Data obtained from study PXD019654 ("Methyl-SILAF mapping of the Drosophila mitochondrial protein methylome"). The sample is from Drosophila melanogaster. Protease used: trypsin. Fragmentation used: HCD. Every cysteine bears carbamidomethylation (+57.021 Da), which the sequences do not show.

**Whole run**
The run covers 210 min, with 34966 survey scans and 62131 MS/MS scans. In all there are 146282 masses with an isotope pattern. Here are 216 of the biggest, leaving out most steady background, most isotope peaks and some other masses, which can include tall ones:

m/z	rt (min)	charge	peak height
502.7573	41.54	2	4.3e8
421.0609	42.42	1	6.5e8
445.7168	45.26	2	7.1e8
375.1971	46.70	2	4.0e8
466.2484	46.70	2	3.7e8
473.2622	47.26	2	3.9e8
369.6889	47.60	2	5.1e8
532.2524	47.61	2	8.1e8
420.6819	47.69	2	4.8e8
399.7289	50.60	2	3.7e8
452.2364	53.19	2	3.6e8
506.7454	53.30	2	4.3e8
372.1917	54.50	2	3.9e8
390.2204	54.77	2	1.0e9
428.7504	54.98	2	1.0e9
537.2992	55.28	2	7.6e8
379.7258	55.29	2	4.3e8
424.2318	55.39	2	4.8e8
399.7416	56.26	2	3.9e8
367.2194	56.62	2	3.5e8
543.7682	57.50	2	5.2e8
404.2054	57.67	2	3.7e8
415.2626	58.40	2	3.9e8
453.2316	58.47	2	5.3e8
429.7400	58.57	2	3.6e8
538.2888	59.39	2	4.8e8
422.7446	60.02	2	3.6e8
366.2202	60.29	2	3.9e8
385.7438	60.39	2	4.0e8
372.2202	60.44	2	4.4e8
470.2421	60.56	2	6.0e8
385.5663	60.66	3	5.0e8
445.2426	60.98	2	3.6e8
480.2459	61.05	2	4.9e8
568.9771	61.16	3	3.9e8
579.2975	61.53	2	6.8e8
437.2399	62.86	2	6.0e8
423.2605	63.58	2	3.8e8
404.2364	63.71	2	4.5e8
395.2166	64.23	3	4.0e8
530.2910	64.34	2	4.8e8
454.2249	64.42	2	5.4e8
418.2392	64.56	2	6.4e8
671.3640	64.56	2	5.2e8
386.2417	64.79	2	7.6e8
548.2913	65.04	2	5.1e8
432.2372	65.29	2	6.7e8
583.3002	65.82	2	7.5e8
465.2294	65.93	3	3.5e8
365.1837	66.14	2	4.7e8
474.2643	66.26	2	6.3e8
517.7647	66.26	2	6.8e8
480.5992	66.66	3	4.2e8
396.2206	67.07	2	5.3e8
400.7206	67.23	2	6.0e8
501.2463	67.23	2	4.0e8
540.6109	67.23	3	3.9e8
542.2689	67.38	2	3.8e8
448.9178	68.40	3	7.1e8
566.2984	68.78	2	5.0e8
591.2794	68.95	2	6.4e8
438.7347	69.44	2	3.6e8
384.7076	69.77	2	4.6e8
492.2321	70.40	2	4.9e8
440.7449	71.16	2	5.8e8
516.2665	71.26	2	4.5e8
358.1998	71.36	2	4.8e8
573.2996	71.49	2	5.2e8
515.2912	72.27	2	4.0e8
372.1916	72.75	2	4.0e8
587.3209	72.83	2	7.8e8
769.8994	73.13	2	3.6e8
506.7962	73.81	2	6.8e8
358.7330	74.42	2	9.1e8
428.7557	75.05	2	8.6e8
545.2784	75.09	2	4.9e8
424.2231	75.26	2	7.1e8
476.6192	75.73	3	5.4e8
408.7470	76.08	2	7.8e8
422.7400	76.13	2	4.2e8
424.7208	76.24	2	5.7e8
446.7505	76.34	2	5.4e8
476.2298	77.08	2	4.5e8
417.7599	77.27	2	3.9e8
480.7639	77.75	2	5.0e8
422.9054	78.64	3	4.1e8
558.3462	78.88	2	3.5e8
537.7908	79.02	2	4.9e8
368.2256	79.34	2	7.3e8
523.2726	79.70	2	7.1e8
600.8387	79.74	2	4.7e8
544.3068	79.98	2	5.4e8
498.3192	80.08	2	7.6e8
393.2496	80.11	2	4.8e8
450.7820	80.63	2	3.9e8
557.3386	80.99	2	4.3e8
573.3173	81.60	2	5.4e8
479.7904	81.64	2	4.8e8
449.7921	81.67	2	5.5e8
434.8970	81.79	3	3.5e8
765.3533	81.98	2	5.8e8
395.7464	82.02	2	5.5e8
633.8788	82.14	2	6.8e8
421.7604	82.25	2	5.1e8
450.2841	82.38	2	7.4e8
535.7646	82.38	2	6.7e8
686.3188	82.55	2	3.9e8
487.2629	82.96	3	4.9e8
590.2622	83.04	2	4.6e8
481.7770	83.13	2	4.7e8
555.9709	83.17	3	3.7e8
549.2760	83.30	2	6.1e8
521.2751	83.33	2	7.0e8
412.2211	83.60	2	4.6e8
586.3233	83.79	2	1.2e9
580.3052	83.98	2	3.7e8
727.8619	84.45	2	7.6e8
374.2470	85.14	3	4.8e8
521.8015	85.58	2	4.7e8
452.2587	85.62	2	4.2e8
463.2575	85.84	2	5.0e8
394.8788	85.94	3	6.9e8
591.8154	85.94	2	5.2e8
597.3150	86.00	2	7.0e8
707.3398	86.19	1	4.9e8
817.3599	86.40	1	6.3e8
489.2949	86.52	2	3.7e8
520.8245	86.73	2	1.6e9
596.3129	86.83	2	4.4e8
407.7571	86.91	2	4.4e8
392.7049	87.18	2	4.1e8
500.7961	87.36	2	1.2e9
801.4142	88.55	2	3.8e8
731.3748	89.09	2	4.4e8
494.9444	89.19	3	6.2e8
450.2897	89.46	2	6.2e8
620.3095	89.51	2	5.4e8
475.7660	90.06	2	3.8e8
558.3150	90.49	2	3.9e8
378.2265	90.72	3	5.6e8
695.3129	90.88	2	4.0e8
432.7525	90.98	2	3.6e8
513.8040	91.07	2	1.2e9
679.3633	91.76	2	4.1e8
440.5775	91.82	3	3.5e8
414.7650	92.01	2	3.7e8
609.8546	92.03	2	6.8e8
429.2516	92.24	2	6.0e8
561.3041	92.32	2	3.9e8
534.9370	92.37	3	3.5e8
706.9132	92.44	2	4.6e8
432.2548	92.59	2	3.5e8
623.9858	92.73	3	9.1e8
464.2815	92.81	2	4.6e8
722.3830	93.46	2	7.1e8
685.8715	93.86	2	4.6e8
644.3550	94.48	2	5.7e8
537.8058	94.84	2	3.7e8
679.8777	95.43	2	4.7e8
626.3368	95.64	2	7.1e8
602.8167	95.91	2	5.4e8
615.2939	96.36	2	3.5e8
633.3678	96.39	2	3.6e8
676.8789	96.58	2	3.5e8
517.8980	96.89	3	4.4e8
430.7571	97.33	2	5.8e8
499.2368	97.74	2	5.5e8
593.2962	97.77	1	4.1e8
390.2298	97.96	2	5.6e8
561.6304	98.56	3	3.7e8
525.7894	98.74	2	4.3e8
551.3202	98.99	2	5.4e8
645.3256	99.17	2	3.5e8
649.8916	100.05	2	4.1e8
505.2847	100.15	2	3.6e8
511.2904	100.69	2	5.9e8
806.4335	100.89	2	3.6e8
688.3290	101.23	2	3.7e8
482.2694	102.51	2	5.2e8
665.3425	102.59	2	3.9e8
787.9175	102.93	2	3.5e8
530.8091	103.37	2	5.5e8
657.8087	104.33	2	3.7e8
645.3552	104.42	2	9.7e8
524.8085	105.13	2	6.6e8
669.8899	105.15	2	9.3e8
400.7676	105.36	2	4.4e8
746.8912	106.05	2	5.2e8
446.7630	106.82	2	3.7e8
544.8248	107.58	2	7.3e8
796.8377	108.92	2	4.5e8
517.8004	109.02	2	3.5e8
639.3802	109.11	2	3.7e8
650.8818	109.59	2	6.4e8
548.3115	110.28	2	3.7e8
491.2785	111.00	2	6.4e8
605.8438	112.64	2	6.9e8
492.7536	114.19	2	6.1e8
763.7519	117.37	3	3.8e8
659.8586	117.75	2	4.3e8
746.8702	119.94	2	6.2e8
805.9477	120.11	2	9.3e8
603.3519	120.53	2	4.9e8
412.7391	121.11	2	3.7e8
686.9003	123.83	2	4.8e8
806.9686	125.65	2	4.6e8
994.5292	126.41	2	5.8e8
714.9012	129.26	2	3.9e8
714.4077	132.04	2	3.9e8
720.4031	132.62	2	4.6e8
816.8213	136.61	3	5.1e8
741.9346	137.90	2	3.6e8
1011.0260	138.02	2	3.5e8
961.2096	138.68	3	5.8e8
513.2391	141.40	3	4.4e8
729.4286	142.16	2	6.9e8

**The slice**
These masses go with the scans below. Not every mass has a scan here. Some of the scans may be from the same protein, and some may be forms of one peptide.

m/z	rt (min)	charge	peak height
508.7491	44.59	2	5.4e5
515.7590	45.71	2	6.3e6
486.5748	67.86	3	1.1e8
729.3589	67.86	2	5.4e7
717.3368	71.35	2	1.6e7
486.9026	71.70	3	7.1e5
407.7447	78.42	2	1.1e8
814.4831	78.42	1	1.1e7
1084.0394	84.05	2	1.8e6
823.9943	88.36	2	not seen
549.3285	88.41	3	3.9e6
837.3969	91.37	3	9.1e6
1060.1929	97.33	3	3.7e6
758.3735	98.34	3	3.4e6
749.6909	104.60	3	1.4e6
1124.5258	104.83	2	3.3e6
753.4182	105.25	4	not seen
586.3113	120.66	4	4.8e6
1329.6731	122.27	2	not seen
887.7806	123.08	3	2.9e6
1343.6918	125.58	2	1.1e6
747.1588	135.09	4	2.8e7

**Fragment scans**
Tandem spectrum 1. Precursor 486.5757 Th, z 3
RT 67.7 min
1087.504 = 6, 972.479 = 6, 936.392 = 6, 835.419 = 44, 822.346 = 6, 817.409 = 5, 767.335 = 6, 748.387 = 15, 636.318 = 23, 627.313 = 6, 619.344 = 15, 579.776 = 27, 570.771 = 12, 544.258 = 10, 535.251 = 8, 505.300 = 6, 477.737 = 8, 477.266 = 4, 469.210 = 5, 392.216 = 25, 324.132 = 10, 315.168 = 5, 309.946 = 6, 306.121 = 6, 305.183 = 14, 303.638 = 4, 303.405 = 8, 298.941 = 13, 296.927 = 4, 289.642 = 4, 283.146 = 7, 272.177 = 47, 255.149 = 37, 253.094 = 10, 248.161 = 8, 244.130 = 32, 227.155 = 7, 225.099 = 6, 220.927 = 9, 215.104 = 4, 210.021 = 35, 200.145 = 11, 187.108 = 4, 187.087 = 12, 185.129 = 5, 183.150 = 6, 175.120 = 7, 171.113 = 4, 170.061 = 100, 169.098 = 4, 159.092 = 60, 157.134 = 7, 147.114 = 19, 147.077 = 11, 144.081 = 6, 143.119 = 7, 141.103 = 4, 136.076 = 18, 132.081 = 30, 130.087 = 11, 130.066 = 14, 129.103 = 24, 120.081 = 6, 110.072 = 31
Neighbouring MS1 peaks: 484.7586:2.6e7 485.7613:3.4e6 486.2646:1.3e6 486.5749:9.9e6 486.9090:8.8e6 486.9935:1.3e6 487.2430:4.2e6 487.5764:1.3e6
Sequences that fit:
  WIADHSENLSGTK (99%)
Peak labels: 159.092 [immonium W], 272.177 [a2], 835.419 [y8], 110.072 [immonium H], 579.776 [y11++], 392.216 [y4], 129.103 [y1-H2O], 636.318 [y12++], 147.114 [y1], 748.387 [y7], 619.344 [y6], 305.183 [y3], 570.771 [y11-H2O++], 130.087 [y1-NH3], 544.258 [y10++], 253.094 [internal DH], 324.132 [internal ADH], 535.251 [y10-H2O++], 477.737 [y9-H2O++], 248.161 [y2], 157.134 [internal IA-CO], 505.300 [y5], 972.479 [y9], 627.313 [y12-H2O++], 1087.504 [y10], 225.099 [internal HS], 936.392 [b8-NH3], 185.129 [internal IA], 817.409 [y8-H2O], 315.168 [internal NLS]

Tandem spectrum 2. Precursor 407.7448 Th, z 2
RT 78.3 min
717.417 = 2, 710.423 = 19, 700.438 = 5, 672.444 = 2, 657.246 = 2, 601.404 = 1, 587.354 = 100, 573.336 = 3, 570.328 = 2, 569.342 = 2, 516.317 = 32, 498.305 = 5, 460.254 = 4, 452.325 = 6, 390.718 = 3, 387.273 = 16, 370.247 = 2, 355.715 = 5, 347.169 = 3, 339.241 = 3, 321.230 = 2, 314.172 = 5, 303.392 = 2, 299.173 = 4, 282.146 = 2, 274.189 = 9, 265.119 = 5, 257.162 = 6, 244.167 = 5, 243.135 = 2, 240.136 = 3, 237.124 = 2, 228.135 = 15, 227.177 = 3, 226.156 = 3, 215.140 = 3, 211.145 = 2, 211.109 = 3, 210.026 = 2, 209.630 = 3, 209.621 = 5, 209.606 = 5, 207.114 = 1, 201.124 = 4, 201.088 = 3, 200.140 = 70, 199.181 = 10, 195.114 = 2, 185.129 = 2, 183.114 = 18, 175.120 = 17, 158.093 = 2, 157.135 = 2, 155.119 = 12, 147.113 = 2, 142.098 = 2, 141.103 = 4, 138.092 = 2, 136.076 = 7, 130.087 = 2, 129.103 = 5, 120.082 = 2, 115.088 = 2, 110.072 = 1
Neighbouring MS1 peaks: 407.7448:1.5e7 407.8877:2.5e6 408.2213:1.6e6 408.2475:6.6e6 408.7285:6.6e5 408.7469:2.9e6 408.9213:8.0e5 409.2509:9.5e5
Sequences that fit:
  NLAEIVR (99%)
Peak labels: 587.354 [y5], 200.140 [a2], 516.317 [y4], 175.120 [y1], 387.273 [y3], 228.135 [b2], 274.189 [y2], 257.162 [y2-NH3], 700.438 [y6], 314.172 [internal LAE], 498.305 [y4-H2O], 299.173 [b3], 211.109 [b2-NH3], 215.140 [internal EI-CO], 201.088 [internal AE], 282.146 [b3-NH3], 243.135 [internal EI], 370.247 [y3-NH3], 157.135 [internal LA-CO], 569.342 [y5-H2O], 158.093 [y1-NH3], 570.328 [y5-NH3], 185.129 [internal LA]

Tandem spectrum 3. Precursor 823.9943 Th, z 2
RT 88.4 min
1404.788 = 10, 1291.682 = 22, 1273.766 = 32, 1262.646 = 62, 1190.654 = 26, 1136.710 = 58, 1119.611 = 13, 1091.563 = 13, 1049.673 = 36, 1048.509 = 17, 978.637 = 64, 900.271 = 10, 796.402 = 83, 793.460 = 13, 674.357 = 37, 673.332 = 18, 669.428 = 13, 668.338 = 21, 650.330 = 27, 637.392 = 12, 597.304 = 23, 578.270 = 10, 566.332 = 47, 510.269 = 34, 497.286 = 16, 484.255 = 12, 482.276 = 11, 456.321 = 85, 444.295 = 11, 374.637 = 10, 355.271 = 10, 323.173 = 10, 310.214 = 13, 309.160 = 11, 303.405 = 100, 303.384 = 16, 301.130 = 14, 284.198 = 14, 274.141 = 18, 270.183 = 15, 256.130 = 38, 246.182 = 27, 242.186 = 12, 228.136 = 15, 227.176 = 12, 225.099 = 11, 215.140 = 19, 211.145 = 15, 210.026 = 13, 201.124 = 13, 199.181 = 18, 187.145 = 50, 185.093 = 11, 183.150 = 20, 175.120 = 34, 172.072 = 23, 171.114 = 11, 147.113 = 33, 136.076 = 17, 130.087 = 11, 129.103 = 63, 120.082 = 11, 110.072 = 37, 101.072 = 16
Sequences that fit:
  TTAVHSAPVLAAAPIVK selected as M+1 (99%)
Peak labels: 456.321 [y4], 978.637 [y10], 129.103 [y1-H2O], 1136.710 [y12], 256.130 [b3-H2O], 110.072 [immonium H], 1049.673 [y11], 510.269 [b5], 147.113 [y1], 1273.766 [y13], 650.330 [b7-H2O], 246.182 [y2], 1190.654 [b13], 597.304 [b6], 668.338 [b7], 274.141 [b3], 284.198 [internal VLA], 310.214 [internal PVL], 1119.611 [b12], 669.428 [y7], 637.392 [y13++], 130.087 [y1-NH3], 185.093 [b2-H2O], 482.276 [a5]

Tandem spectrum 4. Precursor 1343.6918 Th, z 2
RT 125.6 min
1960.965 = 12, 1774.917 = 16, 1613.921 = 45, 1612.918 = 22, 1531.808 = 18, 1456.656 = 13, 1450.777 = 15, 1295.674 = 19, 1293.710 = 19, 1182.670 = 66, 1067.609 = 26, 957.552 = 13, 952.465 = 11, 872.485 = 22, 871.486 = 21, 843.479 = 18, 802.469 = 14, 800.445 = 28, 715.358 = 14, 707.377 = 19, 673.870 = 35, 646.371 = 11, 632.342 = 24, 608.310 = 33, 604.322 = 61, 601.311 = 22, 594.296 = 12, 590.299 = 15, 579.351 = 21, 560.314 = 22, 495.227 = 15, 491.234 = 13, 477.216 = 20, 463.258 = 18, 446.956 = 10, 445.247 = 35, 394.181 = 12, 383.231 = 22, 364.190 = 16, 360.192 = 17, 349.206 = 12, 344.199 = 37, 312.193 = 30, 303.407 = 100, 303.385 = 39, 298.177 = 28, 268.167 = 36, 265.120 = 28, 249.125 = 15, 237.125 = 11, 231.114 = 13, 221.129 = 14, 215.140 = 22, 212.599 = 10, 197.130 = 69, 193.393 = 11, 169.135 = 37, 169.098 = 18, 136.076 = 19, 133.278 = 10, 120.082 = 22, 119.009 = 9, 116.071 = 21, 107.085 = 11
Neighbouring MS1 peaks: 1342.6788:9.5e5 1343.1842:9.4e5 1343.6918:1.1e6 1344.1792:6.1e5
Sequences that fit:
  FTITYVADEN(+0.98)GYQPQGAHLPVAPVP selected as M+1 (45%)
  FTITYVADENGYQPQGAHLPVAPVP selected as M+2 (30%)
  FTITYVADENGYQ(+0.98)PQGAHLPVAPVP selected as M+1 (10%)
A deamidated peptide is hard to tell from a heavier isotope of the unmodified one.
Peak labels, taking the likeliest candidate: 197.130 [y2-H2O], 1182.670 [y12], 604.322 [internal PQGAHL], 344.199 [b3-H2O], 268.167 [internal PVA], 445.247 [b4-H2O], 608.310 [b5-H2O], 312.193 [y3], 383.231 [y4], 120.082 [immonium F], 215.140 [y2], 116.071 [y1], 579.351 [y6], 707.377 [b6-H2O], 136.076 [immonium Y], 1293.710 [y13-NH3], 463.258 [b4], 364.190 [internal TYV], 249.125 [b2], 221.129 [a2], 957.552 [y10], 231.114 [b2-H2O], 1960.965 [y19]

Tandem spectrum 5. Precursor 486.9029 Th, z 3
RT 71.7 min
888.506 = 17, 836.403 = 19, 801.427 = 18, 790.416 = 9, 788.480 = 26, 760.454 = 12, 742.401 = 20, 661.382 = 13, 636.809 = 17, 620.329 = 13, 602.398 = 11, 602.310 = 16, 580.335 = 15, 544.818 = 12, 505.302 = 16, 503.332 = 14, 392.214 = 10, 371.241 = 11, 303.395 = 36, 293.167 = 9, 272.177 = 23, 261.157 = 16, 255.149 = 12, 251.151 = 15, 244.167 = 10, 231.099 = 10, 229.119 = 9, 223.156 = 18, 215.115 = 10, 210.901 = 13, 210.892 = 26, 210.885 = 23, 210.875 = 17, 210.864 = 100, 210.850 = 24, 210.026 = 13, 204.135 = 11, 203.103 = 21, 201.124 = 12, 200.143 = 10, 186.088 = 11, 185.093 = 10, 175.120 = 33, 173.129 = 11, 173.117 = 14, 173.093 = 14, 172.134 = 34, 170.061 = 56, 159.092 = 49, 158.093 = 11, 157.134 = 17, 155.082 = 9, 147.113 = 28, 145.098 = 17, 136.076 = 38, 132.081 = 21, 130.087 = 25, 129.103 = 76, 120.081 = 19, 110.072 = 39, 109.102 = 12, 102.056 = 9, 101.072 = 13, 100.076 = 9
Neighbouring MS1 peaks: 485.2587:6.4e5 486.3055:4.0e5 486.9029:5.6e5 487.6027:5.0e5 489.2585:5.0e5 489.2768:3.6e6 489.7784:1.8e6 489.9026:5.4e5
Relative to scan 1, this peptide measures about 0.98 Da heavier. Shared peaks include that scan's y1, y4 and y5. Moved by the same mass, divided by the ion's charge: that scan's y6 to 620.329, y8 to 836.403, y12++ to 636.809.
Sequences that fit:
  WIADHSEN(+0.98)LSGTK (95%)
Peak labels: 129.103 [y1-H2O], 159.092 [immonium W], 110.072 [immonium H], 147.113 [y1], 130.087 [y1-NH3], 272.177 [a2], 836.403 [y8], 636.809 [y12++], 602.310 [y6-H2O], 505.302 [y5], 620.329 [y6], 392.214 [y4], 102.056 [immonium E]

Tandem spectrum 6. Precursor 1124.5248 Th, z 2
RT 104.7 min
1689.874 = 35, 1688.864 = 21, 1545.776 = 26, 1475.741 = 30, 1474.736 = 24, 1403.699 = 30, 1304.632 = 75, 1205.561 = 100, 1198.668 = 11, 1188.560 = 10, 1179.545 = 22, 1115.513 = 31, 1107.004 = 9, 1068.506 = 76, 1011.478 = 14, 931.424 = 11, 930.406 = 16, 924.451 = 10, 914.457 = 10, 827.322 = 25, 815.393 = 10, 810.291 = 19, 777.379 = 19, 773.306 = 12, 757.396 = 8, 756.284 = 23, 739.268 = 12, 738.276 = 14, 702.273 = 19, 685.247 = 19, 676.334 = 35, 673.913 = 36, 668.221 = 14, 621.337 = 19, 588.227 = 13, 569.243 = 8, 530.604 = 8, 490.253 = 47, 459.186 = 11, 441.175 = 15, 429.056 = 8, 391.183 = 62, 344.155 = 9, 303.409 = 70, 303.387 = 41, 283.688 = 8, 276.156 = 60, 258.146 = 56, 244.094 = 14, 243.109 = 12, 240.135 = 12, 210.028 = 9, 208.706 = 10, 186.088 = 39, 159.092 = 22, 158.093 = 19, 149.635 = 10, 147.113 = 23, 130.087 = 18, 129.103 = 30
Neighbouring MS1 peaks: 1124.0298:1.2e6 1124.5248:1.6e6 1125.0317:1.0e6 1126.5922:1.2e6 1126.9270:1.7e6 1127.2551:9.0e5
Sequences that fit:
  NAGTDNEAAVVHGSFTWVDEK selected as M+1 (99%)
Peak labels: 1205.561 [y10], 1068.506 [y9], 1304.632 [y11], 391.183 [y3], 276.156 [y2], 258.146 [y2-H2O], 490.253 [y4], 186.088 [b2], 676.334 [y5], 1115.513 [prec-NH3++], 129.103 [y1-H2O], 1475.741 [y13 13C], 1403.699 [y12], 1545.776 [y14], 827.322 [b9-NH3], 1474.736 [y13], 147.113 [y1], 756.284 [b8-NH3], 159.092 [immonium W], 1179.545 [b12], 702.273 [b7], 685.247 [b7-NH3], 777.379 [y6], 158.093 [a2], 130.087 [y1-NH3], 441.175 [b5-H2O], 1011.478 [y8], 244.094 [internal NE], 773.306 [b8], 243.109 [b3], 459.186 [b5], 924.451 [y7], 344.155 [b4]

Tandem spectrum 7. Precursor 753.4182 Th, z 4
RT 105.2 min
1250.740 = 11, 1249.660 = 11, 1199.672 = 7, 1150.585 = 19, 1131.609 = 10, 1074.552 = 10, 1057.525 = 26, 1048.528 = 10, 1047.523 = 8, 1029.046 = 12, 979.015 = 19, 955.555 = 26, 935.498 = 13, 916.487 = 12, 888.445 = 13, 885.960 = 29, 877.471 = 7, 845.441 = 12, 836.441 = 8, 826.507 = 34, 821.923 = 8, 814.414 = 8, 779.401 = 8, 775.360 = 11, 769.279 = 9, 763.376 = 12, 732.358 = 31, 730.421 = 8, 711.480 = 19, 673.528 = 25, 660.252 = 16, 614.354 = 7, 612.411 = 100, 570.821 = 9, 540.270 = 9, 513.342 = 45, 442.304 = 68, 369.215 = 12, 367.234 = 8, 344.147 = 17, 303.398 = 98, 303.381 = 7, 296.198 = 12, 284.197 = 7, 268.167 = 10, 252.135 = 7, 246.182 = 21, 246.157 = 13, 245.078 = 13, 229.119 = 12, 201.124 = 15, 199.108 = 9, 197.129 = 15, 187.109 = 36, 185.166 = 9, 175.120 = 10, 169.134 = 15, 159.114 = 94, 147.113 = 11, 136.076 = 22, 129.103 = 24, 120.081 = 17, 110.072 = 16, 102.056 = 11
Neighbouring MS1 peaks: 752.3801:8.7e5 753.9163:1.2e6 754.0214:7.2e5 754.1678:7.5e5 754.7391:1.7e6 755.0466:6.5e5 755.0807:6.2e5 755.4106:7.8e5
Sequences that fit:
  SVPTAVSHQSLTQVHSTPVVEDVVAPVVK (90%)
Peak labels: 612.411 [y6], 159.114 [a2], 442.304 [y4], 513.342 [y5], 187.109 [b2], 826.507 [y8], 955.555 [y9], 129.103 [y1-H2O], 246.182 [y2], 711.480 [y7], 1150.585 [b22++], 979.015 [b19++], 344.147 [internal VED], 110.072 [immonium H], 201.124 [internal SL], 197.129 [internal VP], 169.134 [internal VP-CO], 245.078 [internal ED], 229.119 [internal VE], 369.215 [internal VPTA], 296.198 [internal PVV], 147.113 [y1], 102.056 [immonium E], 1249.660 [b24++], 1250.740 [y12], 268.167 [internal VAP], 540.270 [internal PVVED], 199.108 [internal PT], 779.401 [b8], 821.923 [b16-NH3++], 367.234 [internal VVAP]

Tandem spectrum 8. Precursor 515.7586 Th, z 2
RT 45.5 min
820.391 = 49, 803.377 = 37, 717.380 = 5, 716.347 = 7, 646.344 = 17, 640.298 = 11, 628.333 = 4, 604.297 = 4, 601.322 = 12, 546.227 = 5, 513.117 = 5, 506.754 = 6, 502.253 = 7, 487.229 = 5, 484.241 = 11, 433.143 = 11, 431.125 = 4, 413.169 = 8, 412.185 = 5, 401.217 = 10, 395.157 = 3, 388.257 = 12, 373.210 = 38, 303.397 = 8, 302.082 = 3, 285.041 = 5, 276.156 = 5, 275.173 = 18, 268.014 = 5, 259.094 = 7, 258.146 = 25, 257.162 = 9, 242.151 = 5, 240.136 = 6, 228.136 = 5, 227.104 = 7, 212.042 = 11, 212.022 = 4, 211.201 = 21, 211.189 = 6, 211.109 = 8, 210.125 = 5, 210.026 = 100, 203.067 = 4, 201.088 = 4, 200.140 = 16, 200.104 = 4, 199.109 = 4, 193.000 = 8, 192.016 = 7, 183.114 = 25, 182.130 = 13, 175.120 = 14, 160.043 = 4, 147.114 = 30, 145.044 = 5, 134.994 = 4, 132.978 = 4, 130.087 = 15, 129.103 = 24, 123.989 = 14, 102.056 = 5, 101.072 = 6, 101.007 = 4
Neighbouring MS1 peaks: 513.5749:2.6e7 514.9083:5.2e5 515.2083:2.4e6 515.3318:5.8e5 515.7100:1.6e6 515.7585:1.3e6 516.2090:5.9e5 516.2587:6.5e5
Sequences that fit:
  QVSDVEPEK (99%)
Peak labels: 373.210 [y3], 803.377 [y7], 147.114 [y1], 258.146 [y2-H2O], 129.103 [y1-H2O], 200.140 [a2], 130.087 [y1-NH3], 601.322 [y5], 640.298 [b6-H2O], 484.241 [y4-H2O], 211.109 [b2-NH3], 413.169 [b4-NH3], 716.347 [y6], 502.253 [y4], 101.072 [a1], 506.754 [prec-H2O++], 102.056 [immonium E], 412.185 [b4-H2O], 210.125 [b2-H2O], 276.156 [y2], 228.136 [b2]

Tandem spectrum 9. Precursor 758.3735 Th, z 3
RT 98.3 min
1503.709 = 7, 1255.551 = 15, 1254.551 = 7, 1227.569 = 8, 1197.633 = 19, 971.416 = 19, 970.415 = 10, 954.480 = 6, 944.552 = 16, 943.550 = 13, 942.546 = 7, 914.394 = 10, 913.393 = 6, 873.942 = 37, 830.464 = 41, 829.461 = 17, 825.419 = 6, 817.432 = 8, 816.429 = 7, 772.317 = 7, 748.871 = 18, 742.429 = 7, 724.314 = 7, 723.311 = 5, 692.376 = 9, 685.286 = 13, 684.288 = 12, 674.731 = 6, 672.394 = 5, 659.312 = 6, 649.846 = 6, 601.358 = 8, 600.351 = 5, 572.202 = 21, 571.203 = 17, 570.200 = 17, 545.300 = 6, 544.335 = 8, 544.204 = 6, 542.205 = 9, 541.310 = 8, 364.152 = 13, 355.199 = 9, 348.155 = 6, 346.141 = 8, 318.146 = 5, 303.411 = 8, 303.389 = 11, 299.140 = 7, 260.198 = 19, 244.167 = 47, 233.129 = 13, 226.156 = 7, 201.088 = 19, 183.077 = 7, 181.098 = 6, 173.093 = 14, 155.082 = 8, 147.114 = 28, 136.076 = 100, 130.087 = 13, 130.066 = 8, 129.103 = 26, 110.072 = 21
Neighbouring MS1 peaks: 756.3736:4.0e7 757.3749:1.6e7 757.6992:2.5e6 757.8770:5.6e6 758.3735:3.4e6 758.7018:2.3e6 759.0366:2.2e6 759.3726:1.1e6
Sequences that fit:
  EAYYPYSTTPNKVEAWEPK (90%)
Peak labels: 136.076 [immonium Y], 244.167 [y2], 873.942 [y15++], 147.114 [y1], 129.103 [y1-H2O], 201.088 [b2], 1197.633 [y10], 173.093 [a2], 364.152 [b3], 130.087 [y1-NH3], 355.199 [y3-H2O], 346.141 [b3-H2O], 226.156 [y2-H2O], 183.077 [b2-H2O], 348.155 [internal PYS], 649.846 [y11++], 825.419 [y14++]

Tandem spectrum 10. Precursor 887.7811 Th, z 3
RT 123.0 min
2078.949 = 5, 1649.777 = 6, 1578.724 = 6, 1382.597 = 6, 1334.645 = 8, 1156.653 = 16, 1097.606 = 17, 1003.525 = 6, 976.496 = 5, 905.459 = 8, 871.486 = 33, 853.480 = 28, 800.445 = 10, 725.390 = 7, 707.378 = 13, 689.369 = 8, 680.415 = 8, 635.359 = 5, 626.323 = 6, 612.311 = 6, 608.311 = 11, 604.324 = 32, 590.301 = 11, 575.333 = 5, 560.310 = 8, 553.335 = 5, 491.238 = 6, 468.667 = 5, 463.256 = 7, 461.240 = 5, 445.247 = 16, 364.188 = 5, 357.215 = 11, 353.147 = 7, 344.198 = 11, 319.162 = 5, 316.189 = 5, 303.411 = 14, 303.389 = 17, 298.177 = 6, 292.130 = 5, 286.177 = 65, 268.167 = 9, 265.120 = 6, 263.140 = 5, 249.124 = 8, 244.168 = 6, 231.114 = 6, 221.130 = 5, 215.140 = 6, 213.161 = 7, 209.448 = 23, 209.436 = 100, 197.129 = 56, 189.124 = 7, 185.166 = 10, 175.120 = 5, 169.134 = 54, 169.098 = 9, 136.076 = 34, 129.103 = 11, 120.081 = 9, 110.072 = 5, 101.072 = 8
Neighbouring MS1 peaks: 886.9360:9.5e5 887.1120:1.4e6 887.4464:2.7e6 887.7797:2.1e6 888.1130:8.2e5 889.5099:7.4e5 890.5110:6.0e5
Sequences that fit:
  FTITYVADEN(+0.98)GYQPQGAHLPVAPVA selected as M+2 (80%)
  another sequence or form (20%)
Peak labels: 286.177 [y3], 136.076 [immonium Y], 604.324 [internal PQGAHL], 1156.653 [y12], 445.247 [b4-H2O], 707.378 [b6-H2O], 344.198 [b3-H2O], 608.311 [b5-H2O], 357.215 [y4], 268.167 [y3-H2O], 120.081 [immonium F], 249.124 [b2], 101.072 [immonium Q], 725.390 [b6], 189.124 [y2], 463.256 [b4], 231.114 [b2-H2O], 298.177 [internal TIT-H2O], 626.323 [b5], 491.238 [internal PQGAH], 221.130 [a2], 553.335 [y6], 364.188 [internal TYV], 316.189 [internal TIT], 110.072 [immonium H]

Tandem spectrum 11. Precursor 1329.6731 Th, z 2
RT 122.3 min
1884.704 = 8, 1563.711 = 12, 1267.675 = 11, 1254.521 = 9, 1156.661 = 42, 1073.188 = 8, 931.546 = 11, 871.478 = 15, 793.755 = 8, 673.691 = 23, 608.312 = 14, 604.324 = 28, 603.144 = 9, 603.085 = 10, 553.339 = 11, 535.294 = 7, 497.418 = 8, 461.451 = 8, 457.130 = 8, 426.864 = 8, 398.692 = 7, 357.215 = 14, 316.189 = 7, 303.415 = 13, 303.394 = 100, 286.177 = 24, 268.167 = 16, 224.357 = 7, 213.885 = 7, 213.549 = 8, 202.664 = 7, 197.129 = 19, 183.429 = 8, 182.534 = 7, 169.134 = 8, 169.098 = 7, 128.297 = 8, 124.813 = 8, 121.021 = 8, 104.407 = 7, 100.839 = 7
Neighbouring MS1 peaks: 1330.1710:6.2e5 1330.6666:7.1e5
Sequences that fit:
  FTITYVADENGYQPQGAHLPVAPVA (60%)
  another sequence or form (40%)
Peak labels: 1156.661 [y12], 604.324 [internal PQGAHL], 286.177 [y3], 268.167 [y3-H2O], 357.215 [y4], 608.312 [b5-H2O], 931.546 [y10], 1267.675 [y13-NH3], 553.339 [y6], 316.189 [internal TIT]

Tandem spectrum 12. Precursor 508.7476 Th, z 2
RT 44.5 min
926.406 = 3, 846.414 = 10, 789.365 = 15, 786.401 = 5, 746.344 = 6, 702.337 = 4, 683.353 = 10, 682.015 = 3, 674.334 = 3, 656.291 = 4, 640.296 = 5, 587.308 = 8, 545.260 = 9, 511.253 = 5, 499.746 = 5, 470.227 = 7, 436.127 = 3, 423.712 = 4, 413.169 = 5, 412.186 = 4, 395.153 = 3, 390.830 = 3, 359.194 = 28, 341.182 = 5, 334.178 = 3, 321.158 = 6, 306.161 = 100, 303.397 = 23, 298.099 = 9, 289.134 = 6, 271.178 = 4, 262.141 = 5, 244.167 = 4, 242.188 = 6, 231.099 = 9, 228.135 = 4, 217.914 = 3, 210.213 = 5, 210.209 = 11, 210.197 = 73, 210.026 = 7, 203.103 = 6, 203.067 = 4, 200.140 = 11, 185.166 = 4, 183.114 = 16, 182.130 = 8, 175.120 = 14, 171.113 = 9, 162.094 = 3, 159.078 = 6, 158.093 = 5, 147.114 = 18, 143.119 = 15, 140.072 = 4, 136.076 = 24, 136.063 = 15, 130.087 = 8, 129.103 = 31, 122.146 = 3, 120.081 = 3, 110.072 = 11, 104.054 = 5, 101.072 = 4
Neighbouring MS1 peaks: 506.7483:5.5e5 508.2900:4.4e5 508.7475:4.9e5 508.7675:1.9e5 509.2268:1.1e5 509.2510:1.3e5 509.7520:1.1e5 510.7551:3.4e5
Sequences that fit:
  QVSDVEPDK (90%)
Peak labels: 129.103 [y1-H2O], 359.194 [y3], 147.114 [y1], 789.365 [y7], 200.140 [a2], 130.087 [y1-NH3], 587.308 [y5], 470.227 [y4-H2O], 413.169 [b4-NH3], 640.296 [b6-H2O], 262.141 [y2], 341.182 [y3-H2O], 499.746 [prec-H2O++], 511.253 [b5-H2O], 101.072 [a1], 228.135 [b2], 702.337 [y6], 412.186 [b4-H2O]

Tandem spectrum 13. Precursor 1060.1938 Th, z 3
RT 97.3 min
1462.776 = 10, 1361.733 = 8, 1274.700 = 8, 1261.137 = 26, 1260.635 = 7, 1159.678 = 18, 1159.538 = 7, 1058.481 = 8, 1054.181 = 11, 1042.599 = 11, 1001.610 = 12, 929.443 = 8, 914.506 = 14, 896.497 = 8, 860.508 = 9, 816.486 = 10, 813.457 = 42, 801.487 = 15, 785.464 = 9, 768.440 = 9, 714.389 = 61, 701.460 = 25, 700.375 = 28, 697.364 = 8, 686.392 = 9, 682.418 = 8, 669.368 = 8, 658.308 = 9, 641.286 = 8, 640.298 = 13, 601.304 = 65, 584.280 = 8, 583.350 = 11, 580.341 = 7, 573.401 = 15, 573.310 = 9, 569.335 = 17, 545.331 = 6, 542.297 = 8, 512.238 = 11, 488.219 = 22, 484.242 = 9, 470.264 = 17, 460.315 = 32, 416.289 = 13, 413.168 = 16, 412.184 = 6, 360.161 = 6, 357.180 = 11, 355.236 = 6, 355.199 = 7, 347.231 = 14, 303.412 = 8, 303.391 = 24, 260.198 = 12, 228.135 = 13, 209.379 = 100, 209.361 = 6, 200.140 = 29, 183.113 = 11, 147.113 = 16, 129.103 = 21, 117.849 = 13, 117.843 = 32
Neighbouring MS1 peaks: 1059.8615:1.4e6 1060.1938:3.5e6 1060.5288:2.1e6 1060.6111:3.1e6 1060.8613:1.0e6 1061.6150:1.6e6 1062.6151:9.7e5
Sequences that fit:
  QVSDVEPEKWSSDVETSDGTSIKQEGVLK selected as M+1 (90%)
Peak labels: 200.140 [a2], 1261.137 [y23++ 13C], 129.103 [y1-H2O], 1159.678 [y11], 413.168 [b4-NH3], 147.113 [y1], 801.487 [y7], 640.298 [b6-H2O], 416.289 [y4], 228.135 [b2], 260.198 [y2], 1001.610 [y9], 1054.181 [prec-NH3+++], 512.238 [b5-NH3], 1462.776 [y14], 484.242 [internal EPEK], 658.308 [b6], 1274.700 [y12], 1361.733 [y13], 641.286 [b6-NH3], 355.199 [internal PEK], 580.341 [y11++], 1260.635 [y23++], 545.331 [y5], 412.184 [b4-H2O]

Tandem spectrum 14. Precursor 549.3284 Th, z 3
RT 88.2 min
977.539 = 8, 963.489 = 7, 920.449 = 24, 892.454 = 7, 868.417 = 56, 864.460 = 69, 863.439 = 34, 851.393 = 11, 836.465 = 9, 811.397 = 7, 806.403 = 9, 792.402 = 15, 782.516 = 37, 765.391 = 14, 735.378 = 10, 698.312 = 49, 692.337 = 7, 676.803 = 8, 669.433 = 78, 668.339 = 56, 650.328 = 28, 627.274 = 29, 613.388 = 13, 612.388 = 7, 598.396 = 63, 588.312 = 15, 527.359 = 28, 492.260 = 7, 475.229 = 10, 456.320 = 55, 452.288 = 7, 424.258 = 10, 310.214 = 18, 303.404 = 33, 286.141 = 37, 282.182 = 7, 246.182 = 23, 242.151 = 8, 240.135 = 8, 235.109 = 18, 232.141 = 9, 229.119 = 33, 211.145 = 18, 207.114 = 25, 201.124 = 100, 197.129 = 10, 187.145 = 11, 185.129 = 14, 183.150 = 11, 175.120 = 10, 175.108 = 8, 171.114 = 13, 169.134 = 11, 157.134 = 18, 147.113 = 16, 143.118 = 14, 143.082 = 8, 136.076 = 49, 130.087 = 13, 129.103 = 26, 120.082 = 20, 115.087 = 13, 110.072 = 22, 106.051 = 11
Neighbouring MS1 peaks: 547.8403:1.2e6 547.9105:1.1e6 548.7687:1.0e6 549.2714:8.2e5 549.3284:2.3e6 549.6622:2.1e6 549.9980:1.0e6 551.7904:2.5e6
Sequences that fit:
  TTAVHSAPVLAAAPIVK (99%)
Peak labels: 669.433 [y7], 864.460 [b9], 598.396 [y6], 668.339 [b7], 456.320 [y4], 782.516 [y8], 650.328 [b7-H2O], 527.359 [y5], 129.103 [y1-H2O], 246.182 [y2], 110.072 [immonium H], 310.214 [internal PVL], 147.113 [y1], 765.391 [b8], 130.087 [y1-NH3], 836.465 [a9], 175.108 [a2], 240.135 [internal AAP], 977.539 [b10], 282.182 [internal API], 492.260 [b5-H2O], 452.288 [internal PVLAA]

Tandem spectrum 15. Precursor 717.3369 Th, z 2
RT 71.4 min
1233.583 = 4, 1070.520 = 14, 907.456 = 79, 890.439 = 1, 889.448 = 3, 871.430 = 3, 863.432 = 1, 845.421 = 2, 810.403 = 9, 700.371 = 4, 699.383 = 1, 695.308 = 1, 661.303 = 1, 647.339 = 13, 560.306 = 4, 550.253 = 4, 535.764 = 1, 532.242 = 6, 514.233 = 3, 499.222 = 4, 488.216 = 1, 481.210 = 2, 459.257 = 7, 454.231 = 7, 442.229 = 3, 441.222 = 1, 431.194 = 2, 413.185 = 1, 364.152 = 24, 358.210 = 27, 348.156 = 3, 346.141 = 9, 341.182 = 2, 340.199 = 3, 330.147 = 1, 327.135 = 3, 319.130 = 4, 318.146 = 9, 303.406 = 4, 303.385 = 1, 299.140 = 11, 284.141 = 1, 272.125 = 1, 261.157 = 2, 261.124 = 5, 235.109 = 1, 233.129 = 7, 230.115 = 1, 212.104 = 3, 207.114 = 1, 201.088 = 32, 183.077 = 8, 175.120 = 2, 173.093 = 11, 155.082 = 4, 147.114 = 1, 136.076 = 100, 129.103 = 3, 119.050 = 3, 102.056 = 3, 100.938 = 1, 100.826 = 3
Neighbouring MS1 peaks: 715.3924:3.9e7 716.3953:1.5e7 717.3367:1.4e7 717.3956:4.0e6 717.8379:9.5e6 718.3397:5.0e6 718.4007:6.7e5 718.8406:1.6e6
Against scan 9, the neutral mass is about 839.44 Da lighter. The peaks in common include that scan's b2, b3 and y1. Shifted by that mass, divided by the ion's charge: that scan's y15++ to 454.231 (y8++ here).
Sequences that fit:
  EAYYPYSTTPNK (99%)
Peak labels: 136.076 [immonium Y], 907.456 [y8], 201.088 [b2], 358.210 [y3], 364.152 [b3], 1070.520 [y9], 647.339 [y6], 173.093 [a2], 299.140 [internal YY-CO], 810.403 [y7], 346.141 [b3-H2O], 183.077 [b2-H2O], 233.129 [internal YP-CO], 459.257 [y4], 454.231 [y8++], 261.124 [internal YP], 550.253 [internal PYSTT], 560.306 [y5], 1233.583 [y10], 129.103 [y1-H2O], 442.229 [y4-NH3], 348.156 [internal PYS], 102.056 [a1], 889.448 [y8-H2O], 327.135 [internal YY], 340.199 [y3-H2O], 212.104 [internal PN], 341.182 [y3-NH3], 261.157 [y2], 235.109 [internal AY], 535.764 [y9++], 207.114 [internal AY-CO], 147.114 [y1], 330.147 [internal PYS-H2O]

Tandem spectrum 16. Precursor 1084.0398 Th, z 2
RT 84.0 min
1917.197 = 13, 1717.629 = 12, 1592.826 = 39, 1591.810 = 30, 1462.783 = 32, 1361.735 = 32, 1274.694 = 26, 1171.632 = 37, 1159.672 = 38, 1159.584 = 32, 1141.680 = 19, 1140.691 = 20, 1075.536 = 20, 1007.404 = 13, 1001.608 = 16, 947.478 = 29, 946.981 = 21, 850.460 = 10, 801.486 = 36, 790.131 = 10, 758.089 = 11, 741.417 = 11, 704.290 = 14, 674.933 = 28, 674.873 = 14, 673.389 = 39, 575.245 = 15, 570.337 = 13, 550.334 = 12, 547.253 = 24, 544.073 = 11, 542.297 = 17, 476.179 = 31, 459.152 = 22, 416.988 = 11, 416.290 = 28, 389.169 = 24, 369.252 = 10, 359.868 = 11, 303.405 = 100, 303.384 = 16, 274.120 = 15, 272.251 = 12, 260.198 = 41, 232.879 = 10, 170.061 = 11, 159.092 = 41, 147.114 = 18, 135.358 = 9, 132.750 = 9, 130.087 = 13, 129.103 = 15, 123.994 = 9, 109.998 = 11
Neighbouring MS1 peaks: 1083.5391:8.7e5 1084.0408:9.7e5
Sequences that fit:
  WSSDVETSDGTSIKQEGVLK selected as M+1 (99%)
Peak labels: 159.092 [immonium W], 260.198 [y2], 1592.826 [y15 13C], 673.389 [y6], 1159.672 [y11], 801.486 [y7], 1462.783 [y14], 1361.735 [y13], 476.179 [b4], 1591.810 [y15], 947.478 [y18++ 13C], 416.290 [y4], 1274.694 [y12], 547.253 [a5], 389.169 [internal SSDV], 946.981 [y18++], 147.114 [y1], 1001.608 [y9], 575.245 [b5], 274.120 [b2], 129.103 [y1-H2O], 704.290 [b6], 1007.404 [b9], 130.087 [y1-NH3]

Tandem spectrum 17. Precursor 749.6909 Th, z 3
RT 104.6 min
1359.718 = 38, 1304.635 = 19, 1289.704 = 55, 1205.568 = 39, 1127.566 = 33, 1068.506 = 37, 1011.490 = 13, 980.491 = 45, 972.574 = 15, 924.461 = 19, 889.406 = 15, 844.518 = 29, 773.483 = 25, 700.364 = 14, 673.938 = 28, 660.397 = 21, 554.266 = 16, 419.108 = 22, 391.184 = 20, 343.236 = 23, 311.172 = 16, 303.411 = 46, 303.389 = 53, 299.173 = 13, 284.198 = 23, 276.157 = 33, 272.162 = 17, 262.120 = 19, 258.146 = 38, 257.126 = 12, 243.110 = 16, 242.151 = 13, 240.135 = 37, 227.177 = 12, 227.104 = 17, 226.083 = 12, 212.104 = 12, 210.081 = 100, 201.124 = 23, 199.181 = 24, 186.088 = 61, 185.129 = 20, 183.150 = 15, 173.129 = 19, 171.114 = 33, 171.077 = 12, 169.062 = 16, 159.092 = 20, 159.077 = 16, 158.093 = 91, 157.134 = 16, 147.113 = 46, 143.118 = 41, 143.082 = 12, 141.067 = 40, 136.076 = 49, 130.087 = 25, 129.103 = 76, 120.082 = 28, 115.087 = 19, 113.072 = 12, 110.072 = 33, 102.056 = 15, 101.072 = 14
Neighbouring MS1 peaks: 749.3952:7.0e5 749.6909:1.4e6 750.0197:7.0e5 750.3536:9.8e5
Sequences that fit:
  NAGTDNEAAVVHGSFTWVDEK (90%)
Peak labels: 158.093 [a2], 129.103 [y1-H2O], 186.088 [b2], 147.113 [y1], 1205.568 [y10], 258.146 [y2-H2O], 1068.506 [y9], 110.072 [immonium H], 276.157 [y2], 120.082 [immonium F], 130.087 [y1-NH3], 391.184 [y3], 159.092 [immonium W], 1304.635 [y11], 924.461 [y7], 243.110 [b3], 169.062 [b2-NH3], 102.056 [immonium E], 242.151 [internal AAV], 1011.490 [y8], 226.083 [b3-NH3]

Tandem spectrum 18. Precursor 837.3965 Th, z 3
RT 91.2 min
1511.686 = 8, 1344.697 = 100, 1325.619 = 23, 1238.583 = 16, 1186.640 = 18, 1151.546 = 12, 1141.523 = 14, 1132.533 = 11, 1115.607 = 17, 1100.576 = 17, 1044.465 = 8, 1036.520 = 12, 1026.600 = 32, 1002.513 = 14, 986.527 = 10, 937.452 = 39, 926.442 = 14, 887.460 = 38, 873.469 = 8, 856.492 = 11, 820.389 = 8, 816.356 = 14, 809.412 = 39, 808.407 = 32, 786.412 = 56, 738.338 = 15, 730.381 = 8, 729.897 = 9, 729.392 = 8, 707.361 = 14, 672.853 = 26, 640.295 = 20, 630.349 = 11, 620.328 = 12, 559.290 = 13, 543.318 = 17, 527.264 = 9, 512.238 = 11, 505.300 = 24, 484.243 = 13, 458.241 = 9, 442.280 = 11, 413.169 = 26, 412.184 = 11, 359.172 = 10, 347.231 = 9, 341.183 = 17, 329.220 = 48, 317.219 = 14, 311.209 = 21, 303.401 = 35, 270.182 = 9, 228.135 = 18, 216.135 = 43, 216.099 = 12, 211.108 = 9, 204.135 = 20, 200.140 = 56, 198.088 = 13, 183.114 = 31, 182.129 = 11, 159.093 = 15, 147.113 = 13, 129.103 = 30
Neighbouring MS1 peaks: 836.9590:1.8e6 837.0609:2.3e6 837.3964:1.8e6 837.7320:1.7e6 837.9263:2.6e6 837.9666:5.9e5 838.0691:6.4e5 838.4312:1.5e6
Sequences that fit:
  QVSDVEPDKWSSDVETSDGTSIK selected as M+1 (99%)
Peak labels: 200.140 [a2], 329.220 [y3-H2O], 937.452 [y9], 809.412 [y8 13C], 808.407 [y8], 129.103 [y1-H2O], 413.169 [b4-NH3], 505.300 [y5], 1325.619 [y13], 640.295 [b6-H2O], 228.135 [b2], 341.183 [internal PDK], 1238.583 [y12], 738.338 [b7-NH3], 159.093 [immonium W], 926.442 [y17++], 707.361 [y7], 1141.523 [y21++], 147.113 [y1], 1036.520 [y10], 620.328 [y6], 1151.546 [y11], 412.184 [b4-H2O], 512.238 [b5-NH3], 527.264 [internal PDKW], 211.108 [b2-NH3], 347.231 [y3], 1511.686 [y14]

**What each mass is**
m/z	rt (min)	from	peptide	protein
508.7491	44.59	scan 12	QVSDVEPDK	a variant or close relative of Lcp65Ab1
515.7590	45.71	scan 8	QVSDVEPEK	Lcp65Ab1
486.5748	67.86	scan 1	WIADHSENLSGTK	ND-B17.2
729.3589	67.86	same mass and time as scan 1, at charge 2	WIADHSENLSGTK	ND-B17.2
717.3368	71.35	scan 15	EAYYPYSTTPNK	ND-B17.2
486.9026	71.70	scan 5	WIADHSEN(+0.98)LSGTK	ND-B17.2
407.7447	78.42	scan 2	NLAEIVR	Lcp65Ab1
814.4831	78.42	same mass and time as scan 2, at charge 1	NLAEIVR	Lcp65Ab1
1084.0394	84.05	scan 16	WSSDVETSDGTSIKQEGVLK selected as M+1	Lcp65Ab1
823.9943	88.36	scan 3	TTAVHSAPVLAAAPIVK selected as M+1	LP19160p (Q9VV23)
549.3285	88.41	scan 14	TTAVHSAPVLAAAPIVK	LP19160p (Q9VV23)
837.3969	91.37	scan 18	QVSDVEPDKWSSDVETSDGTSIK selected as M+1	a variant or close relative of Lcp65Ab1
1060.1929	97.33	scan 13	QVSDVEPEKWSSDVETSDGTSIKQEGVLK selected as M+1	Lcp65Ab1
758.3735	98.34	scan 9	EAYYPYSTTPNKVEAWEPK	ND-B17.2
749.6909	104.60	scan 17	NAGTDNEAAVVHGSFTWVDEK	Lcp65Ab1
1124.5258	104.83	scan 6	NAGTDNEAAVVHGSFTWVDEK selected as M+1	Lcp65Ab1
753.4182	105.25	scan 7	SVPTAVSHQSLTQVHSTPVVEDVVAPVVK	LP19160p (Q9VV23)
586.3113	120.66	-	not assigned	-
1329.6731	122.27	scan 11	FTITYVADENGYQPQGAHLPVAPVA (uncertain)	Lcp65Ab1, if the peptide is right
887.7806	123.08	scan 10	FTITYVADEN(+0.98)GYQPQGAHLPVAPVA selected as M+2 (uncertain)	Lcp65Ab1, if the peptide is right
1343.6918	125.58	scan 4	FTITYVADEN(+0.98)GYQPQGAHLPVAPVP selected as M+1 (uncertain)	a variant or close relative of Lcp65Ab1
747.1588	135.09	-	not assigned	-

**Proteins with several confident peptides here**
- Scans 1, 5, 9 and 15: 3 peptides of NADH dehydrogenase [ubiquinone] 1 alpha subcomplex subunit 12 (ND-B17.2, Q9VQD7). These scans cover residues 107-138 of its 142 residues.
- Scans 2, 4, 6, 8, 12, 13, 16, 17 and 18: 8 peptides of Larval cuticle protein 65Ab1 (Lcp65Ab1, C0HL62) or of its close relatives. Scans 10 and 11 may belong here too.
- Scans 3, 7 and 14: 2 peptides of LP19160p (Dmel\CG13044, Q9VV23). These scans cover residues 51-96 of its 155 residues.